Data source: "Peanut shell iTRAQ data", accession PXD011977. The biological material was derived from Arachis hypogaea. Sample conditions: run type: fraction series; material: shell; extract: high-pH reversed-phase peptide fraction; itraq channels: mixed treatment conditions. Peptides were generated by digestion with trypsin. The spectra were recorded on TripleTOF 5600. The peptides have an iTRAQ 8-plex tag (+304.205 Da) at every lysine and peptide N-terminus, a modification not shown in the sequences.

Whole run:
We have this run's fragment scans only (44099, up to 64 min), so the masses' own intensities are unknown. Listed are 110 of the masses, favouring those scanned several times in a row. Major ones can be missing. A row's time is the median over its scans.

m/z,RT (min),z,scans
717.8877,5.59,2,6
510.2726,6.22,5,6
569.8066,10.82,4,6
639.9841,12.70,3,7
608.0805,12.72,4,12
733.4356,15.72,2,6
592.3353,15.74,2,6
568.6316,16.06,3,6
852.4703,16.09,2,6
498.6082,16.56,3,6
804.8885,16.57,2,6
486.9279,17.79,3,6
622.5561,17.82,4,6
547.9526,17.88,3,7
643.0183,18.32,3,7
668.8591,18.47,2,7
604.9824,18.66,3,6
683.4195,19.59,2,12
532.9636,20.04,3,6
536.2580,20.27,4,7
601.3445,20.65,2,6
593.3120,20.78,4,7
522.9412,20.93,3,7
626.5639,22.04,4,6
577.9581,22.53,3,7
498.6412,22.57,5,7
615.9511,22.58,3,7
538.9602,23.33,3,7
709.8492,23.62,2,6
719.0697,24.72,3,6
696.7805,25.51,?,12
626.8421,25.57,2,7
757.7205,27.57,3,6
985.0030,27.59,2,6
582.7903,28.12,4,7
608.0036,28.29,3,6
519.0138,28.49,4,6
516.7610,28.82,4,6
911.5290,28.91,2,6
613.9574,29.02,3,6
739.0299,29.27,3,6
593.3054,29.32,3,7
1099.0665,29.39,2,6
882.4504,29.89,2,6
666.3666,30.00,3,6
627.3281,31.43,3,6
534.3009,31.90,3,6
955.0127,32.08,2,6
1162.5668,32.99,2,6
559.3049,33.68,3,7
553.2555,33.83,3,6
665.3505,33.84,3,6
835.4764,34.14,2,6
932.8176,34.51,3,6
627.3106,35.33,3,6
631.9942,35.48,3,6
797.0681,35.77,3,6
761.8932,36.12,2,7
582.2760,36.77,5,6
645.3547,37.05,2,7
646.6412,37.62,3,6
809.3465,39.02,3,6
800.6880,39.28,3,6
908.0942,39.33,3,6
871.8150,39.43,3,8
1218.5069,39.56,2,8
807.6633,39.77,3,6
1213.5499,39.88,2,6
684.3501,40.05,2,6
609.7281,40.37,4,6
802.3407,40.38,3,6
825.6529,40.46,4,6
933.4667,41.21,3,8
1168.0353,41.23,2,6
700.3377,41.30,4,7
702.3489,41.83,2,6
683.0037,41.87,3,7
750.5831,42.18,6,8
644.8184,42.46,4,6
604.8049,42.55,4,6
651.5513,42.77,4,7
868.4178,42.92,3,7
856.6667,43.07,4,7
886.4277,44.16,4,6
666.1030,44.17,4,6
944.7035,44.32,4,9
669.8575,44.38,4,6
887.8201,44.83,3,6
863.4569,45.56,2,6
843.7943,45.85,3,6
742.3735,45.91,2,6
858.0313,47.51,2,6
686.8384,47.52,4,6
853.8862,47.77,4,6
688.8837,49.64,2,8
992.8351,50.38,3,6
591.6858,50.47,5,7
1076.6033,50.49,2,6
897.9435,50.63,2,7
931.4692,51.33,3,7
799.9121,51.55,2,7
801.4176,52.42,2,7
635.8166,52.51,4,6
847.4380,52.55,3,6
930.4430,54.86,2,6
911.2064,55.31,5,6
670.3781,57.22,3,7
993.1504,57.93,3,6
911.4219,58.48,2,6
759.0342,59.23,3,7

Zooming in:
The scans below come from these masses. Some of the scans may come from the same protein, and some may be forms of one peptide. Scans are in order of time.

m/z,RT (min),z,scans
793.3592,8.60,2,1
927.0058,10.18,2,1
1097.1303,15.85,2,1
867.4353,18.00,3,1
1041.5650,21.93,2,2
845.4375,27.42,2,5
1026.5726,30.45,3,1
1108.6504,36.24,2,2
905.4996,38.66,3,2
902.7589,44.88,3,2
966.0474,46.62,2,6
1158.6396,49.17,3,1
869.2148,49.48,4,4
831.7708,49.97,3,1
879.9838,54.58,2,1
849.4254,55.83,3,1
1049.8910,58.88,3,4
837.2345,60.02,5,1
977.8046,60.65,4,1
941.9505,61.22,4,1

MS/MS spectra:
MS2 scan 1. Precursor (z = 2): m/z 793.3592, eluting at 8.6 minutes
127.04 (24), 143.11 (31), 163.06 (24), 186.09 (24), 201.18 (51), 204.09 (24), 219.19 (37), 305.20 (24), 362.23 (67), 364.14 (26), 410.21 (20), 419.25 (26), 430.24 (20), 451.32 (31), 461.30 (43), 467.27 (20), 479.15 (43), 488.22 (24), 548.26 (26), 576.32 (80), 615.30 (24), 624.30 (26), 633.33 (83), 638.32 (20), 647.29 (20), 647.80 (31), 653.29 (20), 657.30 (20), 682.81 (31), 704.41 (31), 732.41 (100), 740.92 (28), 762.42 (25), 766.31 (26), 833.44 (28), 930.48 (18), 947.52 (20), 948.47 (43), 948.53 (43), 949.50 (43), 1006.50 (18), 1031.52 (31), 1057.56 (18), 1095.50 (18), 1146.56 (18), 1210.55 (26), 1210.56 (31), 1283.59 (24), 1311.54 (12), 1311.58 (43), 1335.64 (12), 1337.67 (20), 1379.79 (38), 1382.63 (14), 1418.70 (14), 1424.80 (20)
What each peak is: b1 362.23, b2 461.30, b3 576.32, b5 732.41, b9 1210.55, b10 1311.58, b11 1382.63, b7-H2O 930.48, b8-CH4SO 1031.52, a10 1283.59
Possible sequences:
1) GVDGVTDM[+15.9949]DTAGGA - 99%
Protein: NEDD8-activating enzyme E1 catalytic subunit (Ahy_B04g069408, A0A444ZCH9)

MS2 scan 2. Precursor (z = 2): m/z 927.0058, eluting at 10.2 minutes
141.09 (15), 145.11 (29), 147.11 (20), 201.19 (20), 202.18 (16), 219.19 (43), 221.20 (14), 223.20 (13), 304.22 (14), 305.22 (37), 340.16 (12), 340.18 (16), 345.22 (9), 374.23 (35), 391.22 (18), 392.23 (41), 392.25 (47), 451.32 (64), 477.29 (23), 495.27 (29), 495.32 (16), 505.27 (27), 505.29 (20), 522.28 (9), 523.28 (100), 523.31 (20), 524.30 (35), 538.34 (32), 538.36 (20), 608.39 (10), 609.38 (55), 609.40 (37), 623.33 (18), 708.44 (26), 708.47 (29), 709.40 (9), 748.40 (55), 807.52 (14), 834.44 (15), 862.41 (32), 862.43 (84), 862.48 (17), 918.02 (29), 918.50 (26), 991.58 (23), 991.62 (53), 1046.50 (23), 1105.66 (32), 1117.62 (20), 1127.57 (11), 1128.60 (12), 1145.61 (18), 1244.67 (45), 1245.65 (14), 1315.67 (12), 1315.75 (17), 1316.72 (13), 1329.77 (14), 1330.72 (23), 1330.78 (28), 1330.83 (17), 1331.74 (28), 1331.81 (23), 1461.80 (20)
What each peak is: y1 451.32, y2 538.34, y3 609.40, y4 708.47, y5 807.52, y7 991.62, y8 1105.66, y10 1330.78, y11 1461.80, b1 392.25, b2 523.28, b4 748.40, b5 862.43, b8 1145.61, b9 1244.67, b2-H2O 505.27, b8-H2O 1127.57, prec-H2O^2 918.02, prec-NH3^2 918.50, intact tag 305.22
Possible sequences:
1) SMPQNPSVVASK - 99%
Protein: HMA domain-containing protein (Ahy_A03g016412, A0A445E352)

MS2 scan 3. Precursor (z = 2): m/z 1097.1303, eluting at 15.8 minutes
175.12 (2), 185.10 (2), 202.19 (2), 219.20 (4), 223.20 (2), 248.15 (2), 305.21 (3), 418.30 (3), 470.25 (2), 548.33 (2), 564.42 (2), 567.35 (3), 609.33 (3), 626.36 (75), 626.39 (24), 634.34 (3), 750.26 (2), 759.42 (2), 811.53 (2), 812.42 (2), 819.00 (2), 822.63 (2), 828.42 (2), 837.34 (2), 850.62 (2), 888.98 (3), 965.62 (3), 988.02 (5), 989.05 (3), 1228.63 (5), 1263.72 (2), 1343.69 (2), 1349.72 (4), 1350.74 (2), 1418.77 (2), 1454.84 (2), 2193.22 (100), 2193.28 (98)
What each peak is: y1 175.12, y6 626.36, y8 828.42, y12 1228.63, y13 1343.69, b1 418.30, b3 965.62, y6-NH3 609.33, intact tag 305.21
Possible sequences:
1) IKDTVISSDPPVSAR - 90%
Protein: Alpha/beta hydrolase fold-3 domain-containing protein (Ahy_B10g103163, A0A444X3C5)

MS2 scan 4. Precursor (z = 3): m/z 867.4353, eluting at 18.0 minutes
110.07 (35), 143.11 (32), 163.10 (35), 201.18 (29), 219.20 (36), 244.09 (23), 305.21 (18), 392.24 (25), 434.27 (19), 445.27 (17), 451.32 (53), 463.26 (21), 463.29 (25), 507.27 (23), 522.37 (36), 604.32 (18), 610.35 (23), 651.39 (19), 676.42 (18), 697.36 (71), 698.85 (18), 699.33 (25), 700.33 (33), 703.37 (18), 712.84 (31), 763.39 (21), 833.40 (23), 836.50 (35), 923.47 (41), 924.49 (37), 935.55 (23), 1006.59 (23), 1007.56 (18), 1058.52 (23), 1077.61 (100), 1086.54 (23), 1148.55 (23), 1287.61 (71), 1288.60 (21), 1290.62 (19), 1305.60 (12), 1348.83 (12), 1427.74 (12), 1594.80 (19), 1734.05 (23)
What each peak is: y1 451.32, y3 651.39, y6 935.55, y7 1006.59, y8 1077.61, b1 392.24, b3 610.35, b6 923.47, b7 1086.54, b9 1287.61, b10^2 712.84, b12 1594.80, b13^2 833.40, b2-H2O 445.27, NE internal 244.09, imm H 110.07, intact tag 305.21
Possible sequences:
1) SAFSPEYSNHVAAVANEAK - 99%
Protein: Alpha/beta hydrolase fold-3 domain-containing protein (Ahy_B10g103163, A0A444X3C5)

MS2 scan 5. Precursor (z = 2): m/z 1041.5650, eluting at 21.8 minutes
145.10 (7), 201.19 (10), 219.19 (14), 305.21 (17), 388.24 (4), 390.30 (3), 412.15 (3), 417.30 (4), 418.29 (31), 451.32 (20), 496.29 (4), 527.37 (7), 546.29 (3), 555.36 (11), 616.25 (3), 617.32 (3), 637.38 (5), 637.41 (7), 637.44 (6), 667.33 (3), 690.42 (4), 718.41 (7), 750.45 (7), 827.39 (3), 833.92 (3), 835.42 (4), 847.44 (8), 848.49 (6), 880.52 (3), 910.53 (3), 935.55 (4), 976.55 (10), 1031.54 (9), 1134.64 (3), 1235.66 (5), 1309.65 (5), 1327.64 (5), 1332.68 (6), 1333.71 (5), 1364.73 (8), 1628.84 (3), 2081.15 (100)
What each peak is: y1 451.32, y7 1134.64, y9 1364.73, b1 418.29, b2 555.36, b3 718.41, b4 847.44, b9 1332.68, b6-H2O 1031.54, a1 390.30, a2 527.37, a3 690.42, intact tag 305.21
Possible sequences:
1) IHYETTGPEIWK - 99%
Protein: Cysteine synthase (Ahy_A09g044323, A0A445BK32)

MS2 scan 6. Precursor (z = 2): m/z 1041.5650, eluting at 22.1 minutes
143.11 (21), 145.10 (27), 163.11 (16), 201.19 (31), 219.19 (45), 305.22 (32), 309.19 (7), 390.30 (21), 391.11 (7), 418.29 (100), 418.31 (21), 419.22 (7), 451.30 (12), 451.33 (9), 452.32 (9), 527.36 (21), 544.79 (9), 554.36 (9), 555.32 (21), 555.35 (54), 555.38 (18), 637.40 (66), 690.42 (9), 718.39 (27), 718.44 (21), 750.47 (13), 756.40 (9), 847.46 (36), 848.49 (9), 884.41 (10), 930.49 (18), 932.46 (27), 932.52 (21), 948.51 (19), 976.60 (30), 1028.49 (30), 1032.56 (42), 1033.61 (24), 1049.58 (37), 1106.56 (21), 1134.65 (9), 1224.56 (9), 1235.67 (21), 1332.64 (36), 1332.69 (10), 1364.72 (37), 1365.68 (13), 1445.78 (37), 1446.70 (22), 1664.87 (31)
Same precursor as scan 5 and at about the same time. The peaks in common include that scan's b1, b2, b4, b9, y7 and y9.
What each peak is: y2 637.40, y3 750.47, y6 1033.61, y7 1134.65, y8 1235.67, y9 1364.72, y11 1664.87, b1 418.29, b2 555.35, b4 847.46, b5 948.51, b7 1106.56, b9 1332.69, b10 1445.78, b5-H2O 930.49, b7-H2O^2 544.79, a1 390.30, a2 527.36, a3 690.42, prec-H2O^2 1032.56
Possible sequences:
1) IHYETTGPEIWK - 99%
Protein: Cysteine synthase (Ahy_A09g044323, A0A445BK32)

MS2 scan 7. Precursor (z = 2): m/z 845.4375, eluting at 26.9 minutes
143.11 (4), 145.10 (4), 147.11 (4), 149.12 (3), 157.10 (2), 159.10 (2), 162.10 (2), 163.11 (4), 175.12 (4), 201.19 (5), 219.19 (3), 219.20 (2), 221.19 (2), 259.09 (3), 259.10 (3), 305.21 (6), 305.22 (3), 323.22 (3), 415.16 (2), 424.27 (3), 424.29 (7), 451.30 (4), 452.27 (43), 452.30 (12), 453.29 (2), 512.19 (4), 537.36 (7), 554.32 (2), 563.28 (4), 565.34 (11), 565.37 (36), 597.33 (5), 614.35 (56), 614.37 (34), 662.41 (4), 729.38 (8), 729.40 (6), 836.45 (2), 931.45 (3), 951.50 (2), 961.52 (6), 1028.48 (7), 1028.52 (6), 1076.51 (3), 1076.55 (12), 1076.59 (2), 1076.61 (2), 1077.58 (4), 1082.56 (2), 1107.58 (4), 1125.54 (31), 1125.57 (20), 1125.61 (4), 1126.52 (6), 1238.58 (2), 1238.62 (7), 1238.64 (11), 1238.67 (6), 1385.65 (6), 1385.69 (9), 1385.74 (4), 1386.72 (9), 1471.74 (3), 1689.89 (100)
What each peak is: y1 175.12, y6 614.35, y7 729.38, y9 931.45, y10 1028.48, y11 1125.54, y11^2 563.28, y12 1238.64, b1 452.27, b2 565.37, b3 662.41, b6 961.52, b7 1076.55, y6-NH3 597.33, a1 424.29, a2 537.36, prec-H2O^2 836.45, prec 1689.89, PPSDD internal 512.19, intact tag 305.21
Possible sequences:
1) FLPPSDDPATGLR - 99%
Protein: Alpha/beta hydrolase fold-3 domain-containing protein (Ahy_B10g103163, A0A444X3C5)

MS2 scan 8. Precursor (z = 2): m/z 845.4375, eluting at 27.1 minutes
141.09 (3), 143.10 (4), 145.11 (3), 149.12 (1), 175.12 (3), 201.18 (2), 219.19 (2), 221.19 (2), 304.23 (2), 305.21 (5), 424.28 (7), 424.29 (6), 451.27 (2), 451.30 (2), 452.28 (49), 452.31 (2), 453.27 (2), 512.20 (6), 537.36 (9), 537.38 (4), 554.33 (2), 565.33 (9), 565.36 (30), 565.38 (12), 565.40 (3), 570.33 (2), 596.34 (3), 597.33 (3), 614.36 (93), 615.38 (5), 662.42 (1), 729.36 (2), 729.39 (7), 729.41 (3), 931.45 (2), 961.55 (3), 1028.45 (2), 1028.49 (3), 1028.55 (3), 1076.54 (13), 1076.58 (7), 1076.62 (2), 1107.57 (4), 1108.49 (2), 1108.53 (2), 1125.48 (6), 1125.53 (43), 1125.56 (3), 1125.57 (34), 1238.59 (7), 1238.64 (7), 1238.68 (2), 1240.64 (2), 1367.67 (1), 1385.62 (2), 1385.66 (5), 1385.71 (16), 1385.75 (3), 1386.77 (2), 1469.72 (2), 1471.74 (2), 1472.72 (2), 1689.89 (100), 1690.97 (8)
The same precursor as scan 7 and at about the same time. The peaks in common include that scan's b7, y1, y6, y7, y9, y10, y11 and y12.
What each peak is: y1 175.12, y6 614.36, y7 729.39, y9 931.45, y10 1028.49, y11 1125.56, y12 1238.64, b1 452.28, b2 565.36, b3 662.42, b6 961.55, b7 1076.54, y6-H2O 596.34, y6-NH3 597.33, y11-NH3 1108.53, a1 424.29, PPSDD internal 512.20, intact tag 305.21
Possible sequences:
1) FLPPSDDPATGLR - 99%
Protein: Alpha/beta hydrolase fold-3 domain-containing protein (Ahy_B10g103163, A0A444X3C5)

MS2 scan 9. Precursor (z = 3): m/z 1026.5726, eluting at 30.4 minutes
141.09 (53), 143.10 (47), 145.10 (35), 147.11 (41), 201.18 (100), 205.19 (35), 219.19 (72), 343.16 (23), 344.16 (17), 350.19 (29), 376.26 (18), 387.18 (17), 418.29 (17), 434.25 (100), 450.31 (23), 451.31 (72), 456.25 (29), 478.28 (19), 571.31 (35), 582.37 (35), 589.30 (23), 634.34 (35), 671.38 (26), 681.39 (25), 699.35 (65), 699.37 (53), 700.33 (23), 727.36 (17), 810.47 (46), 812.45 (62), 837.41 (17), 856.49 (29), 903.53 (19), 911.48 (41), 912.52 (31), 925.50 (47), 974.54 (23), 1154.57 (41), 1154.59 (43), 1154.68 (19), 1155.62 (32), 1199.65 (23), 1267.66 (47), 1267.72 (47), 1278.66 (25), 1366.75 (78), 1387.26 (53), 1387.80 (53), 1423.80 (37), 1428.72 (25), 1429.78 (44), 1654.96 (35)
What each peak is: y1 451.31, y2 582.37, y4 810.47, y5 925.50, y9 1654.96, y10^2 856.49, b1 434.25, b2 571.31, b3 699.37, b3^2 350.19, b4 812.45, b7 1154.59, b8 1267.66, b8^2 634.34, b9 1366.75, b10 1423.80, a3 671.38, QIVD internal 456.25, HQIV internal 478.28, PSLKDE internal 974.54
Possible sequences:
1) EHQIVDQLVGPSLKDEVMK - 99%
Protein: Small ribosomal subunit protein uS5 (Ahy_A02g005645, A0A445E7V8)

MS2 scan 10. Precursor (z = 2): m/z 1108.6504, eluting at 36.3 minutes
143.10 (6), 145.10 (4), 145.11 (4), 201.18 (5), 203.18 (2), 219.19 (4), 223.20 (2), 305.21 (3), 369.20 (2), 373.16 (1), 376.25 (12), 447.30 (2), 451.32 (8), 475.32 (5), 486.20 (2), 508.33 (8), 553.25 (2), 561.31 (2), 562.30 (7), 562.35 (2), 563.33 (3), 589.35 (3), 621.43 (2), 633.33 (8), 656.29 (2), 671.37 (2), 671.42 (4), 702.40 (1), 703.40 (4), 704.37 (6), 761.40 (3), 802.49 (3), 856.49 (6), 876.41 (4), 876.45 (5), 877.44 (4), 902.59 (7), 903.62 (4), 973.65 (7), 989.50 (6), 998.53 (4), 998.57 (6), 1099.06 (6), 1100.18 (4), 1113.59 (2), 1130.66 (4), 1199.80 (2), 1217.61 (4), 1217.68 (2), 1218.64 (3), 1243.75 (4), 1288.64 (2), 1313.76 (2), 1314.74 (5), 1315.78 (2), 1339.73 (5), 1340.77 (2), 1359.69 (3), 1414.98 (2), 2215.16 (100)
What each peak is: y1 451.32, y2 508.33, y3 621.43, y6 902.59, y7 973.65, y9 1199.80, b1 376.25, b2 475.32, b3 589.35, b4 703.40, b8 1130.66, b9 1243.75, b10 1314.74, prec-NH3^2 1100.18
Possible sequences:
1) AVNNVNTIIAPALIGK - 99%
Protein: phosphopyruvate hydratase (Ahy_B06g082926, A0A444YP26)

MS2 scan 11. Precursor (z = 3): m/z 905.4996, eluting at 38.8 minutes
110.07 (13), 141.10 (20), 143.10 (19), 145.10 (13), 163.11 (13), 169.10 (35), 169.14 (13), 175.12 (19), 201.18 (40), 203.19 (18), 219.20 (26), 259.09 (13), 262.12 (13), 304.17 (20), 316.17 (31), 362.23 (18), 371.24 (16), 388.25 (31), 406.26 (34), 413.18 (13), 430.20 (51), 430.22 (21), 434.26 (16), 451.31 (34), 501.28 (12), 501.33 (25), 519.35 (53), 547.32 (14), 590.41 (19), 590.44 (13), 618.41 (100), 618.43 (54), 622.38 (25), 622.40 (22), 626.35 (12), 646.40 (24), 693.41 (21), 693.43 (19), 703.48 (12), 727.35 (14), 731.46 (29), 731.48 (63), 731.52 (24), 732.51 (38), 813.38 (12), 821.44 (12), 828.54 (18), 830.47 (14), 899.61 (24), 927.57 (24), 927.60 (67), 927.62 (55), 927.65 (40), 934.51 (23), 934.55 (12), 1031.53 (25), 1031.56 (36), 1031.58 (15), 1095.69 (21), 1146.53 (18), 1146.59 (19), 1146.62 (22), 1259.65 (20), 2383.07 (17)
What each peak is: y3 622.38, y4 693.43, y5 830.47, y8 1031.56, y9 1146.59, y10 1259.65, b1 406.26, b2 519.35, b3 618.41, b4 731.48, b5 828.54, b6 927.62, b8 1095.69, y20-NH3^2 1146.62, b2-H2O 501.33, a3 590.41, a6 899.61, imm H 110.07
Possible sequences:
1) TLVLPVPAFNVIN[+0.9840]GGSHAGNK - 99%
Protein: a variant or close relative of phosphopyruvate hydratase (Ahy_B06g082926, A0A444YP26)

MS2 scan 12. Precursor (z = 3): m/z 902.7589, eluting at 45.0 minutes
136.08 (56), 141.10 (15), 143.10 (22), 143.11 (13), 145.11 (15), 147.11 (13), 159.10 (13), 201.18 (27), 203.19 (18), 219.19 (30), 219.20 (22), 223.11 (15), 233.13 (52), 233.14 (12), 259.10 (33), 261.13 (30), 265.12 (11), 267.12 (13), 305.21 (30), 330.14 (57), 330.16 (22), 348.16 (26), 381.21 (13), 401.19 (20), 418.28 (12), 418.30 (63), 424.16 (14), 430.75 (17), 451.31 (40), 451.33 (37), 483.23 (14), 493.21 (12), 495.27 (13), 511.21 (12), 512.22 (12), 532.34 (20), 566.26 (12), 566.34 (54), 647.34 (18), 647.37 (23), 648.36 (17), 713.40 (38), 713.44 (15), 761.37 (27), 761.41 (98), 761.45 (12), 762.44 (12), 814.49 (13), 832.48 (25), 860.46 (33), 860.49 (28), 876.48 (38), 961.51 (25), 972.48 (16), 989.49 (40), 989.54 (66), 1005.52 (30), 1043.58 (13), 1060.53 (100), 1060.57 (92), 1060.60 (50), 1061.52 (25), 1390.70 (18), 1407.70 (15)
What each peak is: y2 566.34, y3 713.40, y4 876.48, y5 1005.52, b1 418.30, b2 532.34, b3 647.37, b4 761.41, b5 860.49, b6 989.54, b7 1060.57, b10 1407.70, b6-NH3 972.48, b10-NH3 1390.70, YME internal 424.16, imm Y 136.08, intact tag 305.21
Possible sequences:
1) INDNVEAPYSYMEYFDK - 99%
Protein: Bet v I/Major latex protein domain-containing protein (Ahy_A08g040489, A0A445BZQ8)

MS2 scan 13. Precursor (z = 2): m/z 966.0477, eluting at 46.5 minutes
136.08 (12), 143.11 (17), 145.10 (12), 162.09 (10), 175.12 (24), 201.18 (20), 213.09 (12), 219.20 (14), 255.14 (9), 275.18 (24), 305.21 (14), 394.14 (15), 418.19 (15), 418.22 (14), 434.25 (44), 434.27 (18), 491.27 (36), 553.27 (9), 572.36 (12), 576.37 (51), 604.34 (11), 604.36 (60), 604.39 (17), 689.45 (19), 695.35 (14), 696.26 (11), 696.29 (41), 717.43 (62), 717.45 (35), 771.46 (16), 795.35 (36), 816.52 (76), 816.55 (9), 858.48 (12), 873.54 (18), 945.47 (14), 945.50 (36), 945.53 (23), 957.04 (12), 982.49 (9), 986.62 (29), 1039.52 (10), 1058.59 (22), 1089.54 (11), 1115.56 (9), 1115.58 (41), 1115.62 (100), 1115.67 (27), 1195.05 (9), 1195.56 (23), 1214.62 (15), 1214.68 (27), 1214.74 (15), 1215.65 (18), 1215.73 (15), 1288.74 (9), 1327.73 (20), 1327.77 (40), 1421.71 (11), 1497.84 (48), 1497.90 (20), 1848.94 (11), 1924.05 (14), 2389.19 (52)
What each peak is: y1 175.12, y6 572.36, y10 858.48, y11 945.50, y12 1058.59, y13 1115.62, y14 1214.68, y15 1327.77, y17 1497.90, b1 434.25, b2 491.27, b3 604.36, b4 717.45, b5 816.52, b6 873.54, b7 986.62, b11 1288.74, a3 576.37, a4 689.45, prec-H2O^2 957.04
Possible sequences:
1) EGLLVGISSGAAAAAAIR - 99%
Protein: Cysteine synthase (Ahy_A09g044323, A0A445BK32)

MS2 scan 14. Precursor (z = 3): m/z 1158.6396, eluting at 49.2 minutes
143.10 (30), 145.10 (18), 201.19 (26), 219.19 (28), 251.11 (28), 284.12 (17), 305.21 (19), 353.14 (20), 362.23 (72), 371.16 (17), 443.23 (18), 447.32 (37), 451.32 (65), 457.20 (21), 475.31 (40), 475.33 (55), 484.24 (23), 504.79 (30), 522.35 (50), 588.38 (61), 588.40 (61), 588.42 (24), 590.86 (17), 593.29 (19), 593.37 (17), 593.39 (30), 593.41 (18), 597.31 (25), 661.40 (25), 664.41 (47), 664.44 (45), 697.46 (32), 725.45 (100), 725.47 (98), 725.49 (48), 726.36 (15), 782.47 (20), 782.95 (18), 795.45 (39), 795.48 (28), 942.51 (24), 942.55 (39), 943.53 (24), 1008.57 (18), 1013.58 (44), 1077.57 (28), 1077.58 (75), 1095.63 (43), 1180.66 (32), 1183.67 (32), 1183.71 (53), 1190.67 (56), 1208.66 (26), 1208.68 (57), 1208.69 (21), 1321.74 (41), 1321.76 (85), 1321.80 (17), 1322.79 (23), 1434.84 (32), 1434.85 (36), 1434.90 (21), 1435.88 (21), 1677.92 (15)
What each peak is: y1 451.32, y2 522.35, y3 593.39, y4 664.44, y5 795.48, y6 942.55, y7 1013.58, y9 1183.67, b1 362.23, b3 588.40, b4 725.47, b7 1008.57, b7^2 504.79, b8 1095.63, b9 1208.69, b10 1321.76, b10^2 661.40, b11 1434.85, b12^2 782.47, b8-H2O 1077.58, b9-H2O 1190.67, a2 447.32, PGE internal 284.12, PGES internal 371.16, PGESI internal 484.24, intact tag 305.21
Possible sequences:
1) GLIHPGESILIEPTSGNTGIGLAFMAAAK - 99%
Protein: Cysteine synthase (Ahy_A09g044323, A0A445BK32)

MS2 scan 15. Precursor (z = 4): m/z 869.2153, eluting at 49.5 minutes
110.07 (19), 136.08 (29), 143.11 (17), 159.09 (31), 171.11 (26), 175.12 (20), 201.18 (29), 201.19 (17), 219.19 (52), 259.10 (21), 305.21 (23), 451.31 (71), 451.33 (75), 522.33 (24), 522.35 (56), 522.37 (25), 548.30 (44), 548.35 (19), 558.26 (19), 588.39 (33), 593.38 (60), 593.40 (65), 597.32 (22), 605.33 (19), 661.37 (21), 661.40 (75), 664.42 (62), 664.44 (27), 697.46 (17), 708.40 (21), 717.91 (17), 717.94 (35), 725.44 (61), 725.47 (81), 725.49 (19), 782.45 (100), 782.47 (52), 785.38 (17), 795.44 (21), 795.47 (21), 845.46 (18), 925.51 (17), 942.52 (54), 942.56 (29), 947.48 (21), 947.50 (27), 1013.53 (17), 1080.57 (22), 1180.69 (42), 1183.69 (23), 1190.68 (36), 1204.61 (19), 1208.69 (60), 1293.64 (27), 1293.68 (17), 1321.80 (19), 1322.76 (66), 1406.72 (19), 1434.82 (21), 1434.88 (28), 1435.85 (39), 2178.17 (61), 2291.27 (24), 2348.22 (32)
The same neutral mass as scan 14, in a different charge state and at about the same time. The peaks in common include that scan's b9, b10^2, y1, y2, y3, y4, y5 and y9.
What each peak is: y1 451.31, y2 522.35, y3 593.40, y4 664.44, y5 795.47, y6 942.52, y9 1183.69, b3 588.39, b4 725.47, b9 1208.69, b10 1321.80, b10^2 661.40, b11 1434.88, b11^2 717.94, b12^2 782.45, b19 2178.17, b20 2291.27, y6-NH3 925.51, y17-NH3^2 947.50, b9-H2O 1190.68, b19-H2O^2 1080.57, GI internal 171.11, PTSGNT internal 558.26, intact tag 305.21
Possible sequences:
1) GLIHPGESILIEPTSGNTGIGLAFMAAAK - 99%
Protein: Cysteine synthase (Ahy_A09g044323, A0A445BK32)

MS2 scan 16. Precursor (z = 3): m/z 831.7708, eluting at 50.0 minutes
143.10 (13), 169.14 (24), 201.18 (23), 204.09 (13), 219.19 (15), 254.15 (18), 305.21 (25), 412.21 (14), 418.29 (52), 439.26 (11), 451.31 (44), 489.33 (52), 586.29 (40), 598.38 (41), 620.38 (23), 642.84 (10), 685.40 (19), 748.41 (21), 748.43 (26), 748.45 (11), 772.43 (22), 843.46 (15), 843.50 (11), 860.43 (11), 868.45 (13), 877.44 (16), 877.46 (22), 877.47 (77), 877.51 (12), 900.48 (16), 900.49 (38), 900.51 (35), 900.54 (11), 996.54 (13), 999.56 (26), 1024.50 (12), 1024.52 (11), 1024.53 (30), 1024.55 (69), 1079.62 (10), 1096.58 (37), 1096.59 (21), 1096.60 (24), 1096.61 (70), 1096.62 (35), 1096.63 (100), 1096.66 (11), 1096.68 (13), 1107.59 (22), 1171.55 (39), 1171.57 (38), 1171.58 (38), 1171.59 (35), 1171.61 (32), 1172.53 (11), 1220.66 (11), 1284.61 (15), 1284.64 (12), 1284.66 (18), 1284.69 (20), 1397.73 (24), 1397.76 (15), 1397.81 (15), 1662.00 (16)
What each peak is: y1 451.31, y2 598.38, y5 843.50, y6 900.51, y7 999.56, y8 1096.63, b1 418.29, b2 489.33, b3 620.38, b4 748.43, b5 877.47, b6 1024.55, b7 1171.58, b8 1284.66, b9 1397.76, y8-NH3 1079.62, b8-CH4SO 1220.66, a6 996.54, PVG internal 254.15, intact tag 305.21
Possible sequences:
1) LAMQEFM[+15.9949]ILPVGASSFK - 99%
Protein: phosphopyruvate hydratase (Ahy_B06g082926, A0A444YP26)

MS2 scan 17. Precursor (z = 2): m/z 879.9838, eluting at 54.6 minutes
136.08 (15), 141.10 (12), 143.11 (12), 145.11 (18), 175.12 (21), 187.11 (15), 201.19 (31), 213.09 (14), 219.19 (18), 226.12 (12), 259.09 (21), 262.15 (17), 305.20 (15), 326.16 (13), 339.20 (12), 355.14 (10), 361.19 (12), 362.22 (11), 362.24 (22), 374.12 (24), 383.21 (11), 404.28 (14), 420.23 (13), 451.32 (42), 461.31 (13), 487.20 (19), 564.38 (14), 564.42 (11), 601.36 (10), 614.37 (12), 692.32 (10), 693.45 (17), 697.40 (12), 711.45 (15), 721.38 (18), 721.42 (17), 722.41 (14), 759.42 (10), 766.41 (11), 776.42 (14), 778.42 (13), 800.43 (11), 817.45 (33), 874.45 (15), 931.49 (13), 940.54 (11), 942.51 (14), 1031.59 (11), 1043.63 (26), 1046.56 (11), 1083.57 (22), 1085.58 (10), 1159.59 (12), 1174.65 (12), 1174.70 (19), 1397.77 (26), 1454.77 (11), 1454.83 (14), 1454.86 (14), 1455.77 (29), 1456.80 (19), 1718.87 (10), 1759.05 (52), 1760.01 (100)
What each peak is: y1 175.12, y3 361.19, y7 817.45, y9 1043.63, y13 1397.77, b1 362.24, b4 601.36, y7-NH3 800.43
Possible sequences:
1) GPAADLIPVLFGER - 90%
Protein: DNA helicase (Ahy_A06g026736, A0A445CLH4)

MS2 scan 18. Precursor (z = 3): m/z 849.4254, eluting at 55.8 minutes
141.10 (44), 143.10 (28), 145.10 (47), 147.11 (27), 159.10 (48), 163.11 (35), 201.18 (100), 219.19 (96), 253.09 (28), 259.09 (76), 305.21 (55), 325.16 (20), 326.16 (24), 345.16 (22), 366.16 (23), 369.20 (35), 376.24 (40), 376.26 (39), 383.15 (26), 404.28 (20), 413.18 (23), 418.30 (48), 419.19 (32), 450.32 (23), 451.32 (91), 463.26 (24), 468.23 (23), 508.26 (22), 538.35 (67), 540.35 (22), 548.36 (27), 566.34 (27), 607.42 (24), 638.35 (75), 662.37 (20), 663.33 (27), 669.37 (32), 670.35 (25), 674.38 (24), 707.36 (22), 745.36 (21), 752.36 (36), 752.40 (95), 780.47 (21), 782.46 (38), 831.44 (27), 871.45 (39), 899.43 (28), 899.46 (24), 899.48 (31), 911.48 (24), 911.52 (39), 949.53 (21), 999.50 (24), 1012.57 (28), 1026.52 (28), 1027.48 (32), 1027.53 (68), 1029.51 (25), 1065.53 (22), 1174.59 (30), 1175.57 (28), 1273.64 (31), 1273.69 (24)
What each peak is: y1 451.32, y2 538.35, y4 782.46, y5 911.52, y6 1012.57, y8 1273.69, b1 376.26, b3 638.35, b4 752.40, b5 899.46, b6 1027.53, b7 1174.59, b8 1273.64, FVNF internal 508.26, intact tag 305.21
Possible sequences:
1) AFDNFQFVNFTEIMSK - 99%
Protein: RING-type domain-containing protein (Ahy_A03g013995, A0A445DWW3)

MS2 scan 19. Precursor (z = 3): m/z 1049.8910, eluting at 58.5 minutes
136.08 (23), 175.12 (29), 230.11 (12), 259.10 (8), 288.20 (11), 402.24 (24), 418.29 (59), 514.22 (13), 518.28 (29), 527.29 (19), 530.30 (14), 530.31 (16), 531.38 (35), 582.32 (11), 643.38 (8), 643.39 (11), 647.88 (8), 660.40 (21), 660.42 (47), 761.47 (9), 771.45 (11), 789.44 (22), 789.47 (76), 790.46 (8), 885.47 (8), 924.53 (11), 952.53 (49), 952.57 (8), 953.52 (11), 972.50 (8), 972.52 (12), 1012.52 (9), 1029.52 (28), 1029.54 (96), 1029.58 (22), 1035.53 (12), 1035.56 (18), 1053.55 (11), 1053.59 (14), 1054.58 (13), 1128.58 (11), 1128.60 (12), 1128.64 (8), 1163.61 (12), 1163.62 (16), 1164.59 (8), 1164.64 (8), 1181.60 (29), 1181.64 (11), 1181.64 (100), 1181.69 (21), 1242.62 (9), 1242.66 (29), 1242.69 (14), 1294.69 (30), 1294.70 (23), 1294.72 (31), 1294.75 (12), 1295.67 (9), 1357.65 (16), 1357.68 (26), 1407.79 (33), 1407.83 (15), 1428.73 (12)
What each peak is: y1 175.12, y2 288.20, y3 402.24, y4 530.30, y5 643.39, y6 771.45, y8 972.52, y9 1029.54, y10 1128.60, y11 1242.66, y12 1357.68, y13 1428.73, b1 418.29, b2 531.38, b3 660.42, b4 789.47, b5 952.53, b6 1053.59, b7 1181.64, b8 1294.72, b9 1407.79, y9-NH3 1012.52, b6-H2O 1035.56, b7-H2O 1163.62, b7-NH3 1164.59, a4 761.47, a5 924.53, TQ internal 230.11, imm Y 136.08, b5 isotope 953.52
Possible sequences:
1) LLEEYTQILVVNADNVGSNQLQNIR - 99%
Protein: 60S acidic ribosomal protein P0 (Ahy_B06g085769, A0A444YVI6)

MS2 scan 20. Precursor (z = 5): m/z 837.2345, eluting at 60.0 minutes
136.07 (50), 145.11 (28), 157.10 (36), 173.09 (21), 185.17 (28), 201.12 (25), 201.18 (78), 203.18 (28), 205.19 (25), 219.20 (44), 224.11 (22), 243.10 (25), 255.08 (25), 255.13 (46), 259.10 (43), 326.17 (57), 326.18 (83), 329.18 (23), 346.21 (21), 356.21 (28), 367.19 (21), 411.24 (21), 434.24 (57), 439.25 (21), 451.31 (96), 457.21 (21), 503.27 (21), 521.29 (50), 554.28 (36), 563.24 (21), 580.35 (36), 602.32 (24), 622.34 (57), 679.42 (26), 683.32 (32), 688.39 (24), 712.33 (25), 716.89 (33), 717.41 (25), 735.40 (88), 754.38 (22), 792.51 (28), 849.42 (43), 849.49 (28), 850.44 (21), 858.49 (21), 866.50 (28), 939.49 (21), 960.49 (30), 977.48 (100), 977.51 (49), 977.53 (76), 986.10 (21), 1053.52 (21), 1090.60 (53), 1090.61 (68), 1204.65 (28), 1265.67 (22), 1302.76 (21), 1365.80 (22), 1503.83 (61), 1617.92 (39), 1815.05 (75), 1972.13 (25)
What each peak is: y1 451.31, y3 679.42, y4 792.51, y9^2 688.39, y10^2 716.89, y11 1503.83, y13^2 858.49, y14 1815.05, y16^2 986.10, b2 521.29, b3 622.34, b4 735.40, b6 977.51, b7 1090.61, b9 1302.76, y13-H2O^2 849.49, b2-H2O 503.27, b4-H2O 717.41, b6-NH3 960.49, PDI internal 326.17, PDIL internal 439.25
Possible sequences:
1) ESTLNQLLVEMDGFGTTAGVVVLAGTNRPDILDK - 90%
Protein: AAA+ ATPase domain-containing protein (Ahy_A03g016729, A0A445E465)

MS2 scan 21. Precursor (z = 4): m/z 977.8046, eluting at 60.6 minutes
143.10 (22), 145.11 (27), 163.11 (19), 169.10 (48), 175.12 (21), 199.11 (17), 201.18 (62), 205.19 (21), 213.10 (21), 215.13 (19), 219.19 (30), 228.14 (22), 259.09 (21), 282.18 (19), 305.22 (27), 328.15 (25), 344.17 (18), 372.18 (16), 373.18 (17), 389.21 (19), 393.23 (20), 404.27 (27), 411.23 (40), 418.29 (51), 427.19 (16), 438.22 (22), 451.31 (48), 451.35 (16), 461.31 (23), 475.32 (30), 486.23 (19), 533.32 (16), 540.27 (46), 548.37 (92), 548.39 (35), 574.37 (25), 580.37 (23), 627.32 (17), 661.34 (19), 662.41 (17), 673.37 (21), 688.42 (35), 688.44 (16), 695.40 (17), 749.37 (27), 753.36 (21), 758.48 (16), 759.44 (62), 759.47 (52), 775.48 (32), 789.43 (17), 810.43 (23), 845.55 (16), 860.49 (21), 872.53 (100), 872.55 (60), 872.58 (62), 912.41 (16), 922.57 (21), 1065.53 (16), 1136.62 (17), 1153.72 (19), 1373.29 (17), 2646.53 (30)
What each peak is: y1 451.31, y2 548.37, y3 662.41, y4 775.48, y5 922.57, b1 418.29, b2 475.32, b4 688.42, b5 759.47, b6 872.55, b9 1153.72, b19 2646.53, b20^2 1373.29, y4-NH3 758.48, AIP internal 282.18, FKD internal 695.40, FKDD internal 810.43
Possible sequences:
1) IGVNAIPAIEEVNIFKDDVVIQFLNPK - 99%
Protein: Nascent polypeptide-associated complex subunit beta (Ahy_A03g016874, A0A445E4V3)

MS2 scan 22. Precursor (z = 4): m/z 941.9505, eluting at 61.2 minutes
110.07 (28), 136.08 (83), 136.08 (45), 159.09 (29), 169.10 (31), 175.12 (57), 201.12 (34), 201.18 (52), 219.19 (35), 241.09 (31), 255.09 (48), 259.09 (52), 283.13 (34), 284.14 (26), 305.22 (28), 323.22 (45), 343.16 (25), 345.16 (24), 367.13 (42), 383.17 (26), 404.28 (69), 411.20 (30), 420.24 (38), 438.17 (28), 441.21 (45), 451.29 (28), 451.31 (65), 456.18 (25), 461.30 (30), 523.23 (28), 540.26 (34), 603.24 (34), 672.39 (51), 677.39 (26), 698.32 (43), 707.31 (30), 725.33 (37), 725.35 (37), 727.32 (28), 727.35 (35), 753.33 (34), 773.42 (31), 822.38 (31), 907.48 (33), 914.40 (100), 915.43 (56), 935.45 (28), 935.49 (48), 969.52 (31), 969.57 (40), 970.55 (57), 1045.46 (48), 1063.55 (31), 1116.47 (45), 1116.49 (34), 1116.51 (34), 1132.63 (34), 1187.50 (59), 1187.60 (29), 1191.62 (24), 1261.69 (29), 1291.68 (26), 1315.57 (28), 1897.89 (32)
What each peak is: y1 175.12, y5 672.39, y6 773.42, y8 969.57, y9 1132.63, y10 1261.69, b1 420.24, b3 698.32, b5 914.40, b6 1045.46, b7 1116.49, b8 1187.50, b9 1315.57, imm Y 136.08, imm W 159.09, intact tag 305.22
Possible sequences:
1) DYDTDMAAQLIFGPALFSNEEYPVTPWTLR - 90%
Protein: Beta-glucosidase (Ahy_B06g083950, A0A444YQV6)

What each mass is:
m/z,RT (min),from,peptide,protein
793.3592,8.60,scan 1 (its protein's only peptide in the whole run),GVDGVTDM[+15.9949]DTAGGA,NEDD8-activating enzyme E1 catalytic subunit (A0A444ZCH9) (rests on one peptide)
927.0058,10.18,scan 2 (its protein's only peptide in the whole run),SMPQNPSVVASK,HMA domain-containing protein (A0A445E352) (rests on one peptide)
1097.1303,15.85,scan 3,IKDTVISSDPPVSAR,Alpha/beta hydrolase fold-3 domain-containing protein (A0A444X3C5)
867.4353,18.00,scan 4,SAFSPEYSNHVAAVANEAK,Alpha/beta hydrolase fold-3 domain-containing protein (A0A444X3C5)
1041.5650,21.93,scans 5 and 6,IHYETTGPEIWK,Cysteine synthase (A0A445BK32)
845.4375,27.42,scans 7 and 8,FLPPSDDPATGLR,Alpha/beta hydrolase fold-3 domain-containing protein (A0A444X3C5)
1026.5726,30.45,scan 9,EHQIVDQLVGPSLKDEVMK,Small ribosomal subunit protein uS5 (A0A445E7V8)
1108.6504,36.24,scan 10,AVNNVNTIIAPALIGK,phosphopyruvate hydratase (A0A444YP26)
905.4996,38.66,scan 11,TLVLPVPAFNVIN[+0.9840]GGSHAGNK,a variant or close relative of phosphopyruvate hydratase (A0A444YP26)
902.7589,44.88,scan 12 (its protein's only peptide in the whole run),INDNVEAPYSYMEYFDK,Bet v I/Major latex protein domain-containing protein (A0A445BZQ8) (rests on one peptide)
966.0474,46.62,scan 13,EGLLVGISSGAAAAAAIR,Cysteine synthase (A0A445BK32)
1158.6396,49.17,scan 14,GLIHPGESILIEPTSGNTGIGLAFMAAAK,Cysteine synthase (A0A445BK32)
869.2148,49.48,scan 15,GLIHPGESILIEPTSGNTGIGLAFMAAAK,Cysteine synthase (A0A445BK32)
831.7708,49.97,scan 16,LAMQEFM[+15.9949]ILPVGASSFK,phosphopyruvate hydratase (A0A444YP26)
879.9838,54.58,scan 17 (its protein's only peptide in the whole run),GPAADLIPVLFGER,DNA helicase (A0A445CLH4) (rests on one peptide)
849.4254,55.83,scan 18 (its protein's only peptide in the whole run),AFDNFQFVNFTEIMSK,RING-type domain-containing protein (A0A445DWW3) (rests on one peptide)
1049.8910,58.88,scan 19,LLEEYTQILVVNADNVGSNQLQNIR,60S acidic ribosomal protein P0 (A0A444YVI6)
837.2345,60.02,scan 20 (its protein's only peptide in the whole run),ESTLNQLLVEMDGFGTTAGVVVLAGTNRPDILDK,AAA+ ATPase domain-containing protein (A0A445E465) (rests on one peptide)
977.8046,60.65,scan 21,IGVNAIPAIEEVNIFKDDVVIQFLNPK,Nascent polypeptide-associated complex subunit beta (A0A445E4V3)
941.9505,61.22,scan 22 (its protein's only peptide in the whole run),DYDTDMAAQLIFGPALFSNEEYPVTPWTLR,Beta-glucosidase (A0A444YQV6) (rests on one peptide)

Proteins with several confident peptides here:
- Scans 3, 4, 7 and 8: 3 peptides of Alpha/beta hydrolase fold-3 domain-containing protein (Ahy_B10g103163, A0A444X3C5). These scans cover residues 35-62 and 89-107 of its 305 residues.
- Scans 5, 6, 13, 14 and 15: 3 peptides of Cysteine synthase (Ahy_A09g044323, A0A445BK32). These scans cover residues 64-92, 159-170 and 265-282 of its 325 residues.
- Scans 10, 11 and 16: 3 peptides of phosphopyruvate hydratase (Ahy_B06g082926, A0A444YP26) or of its close relatives.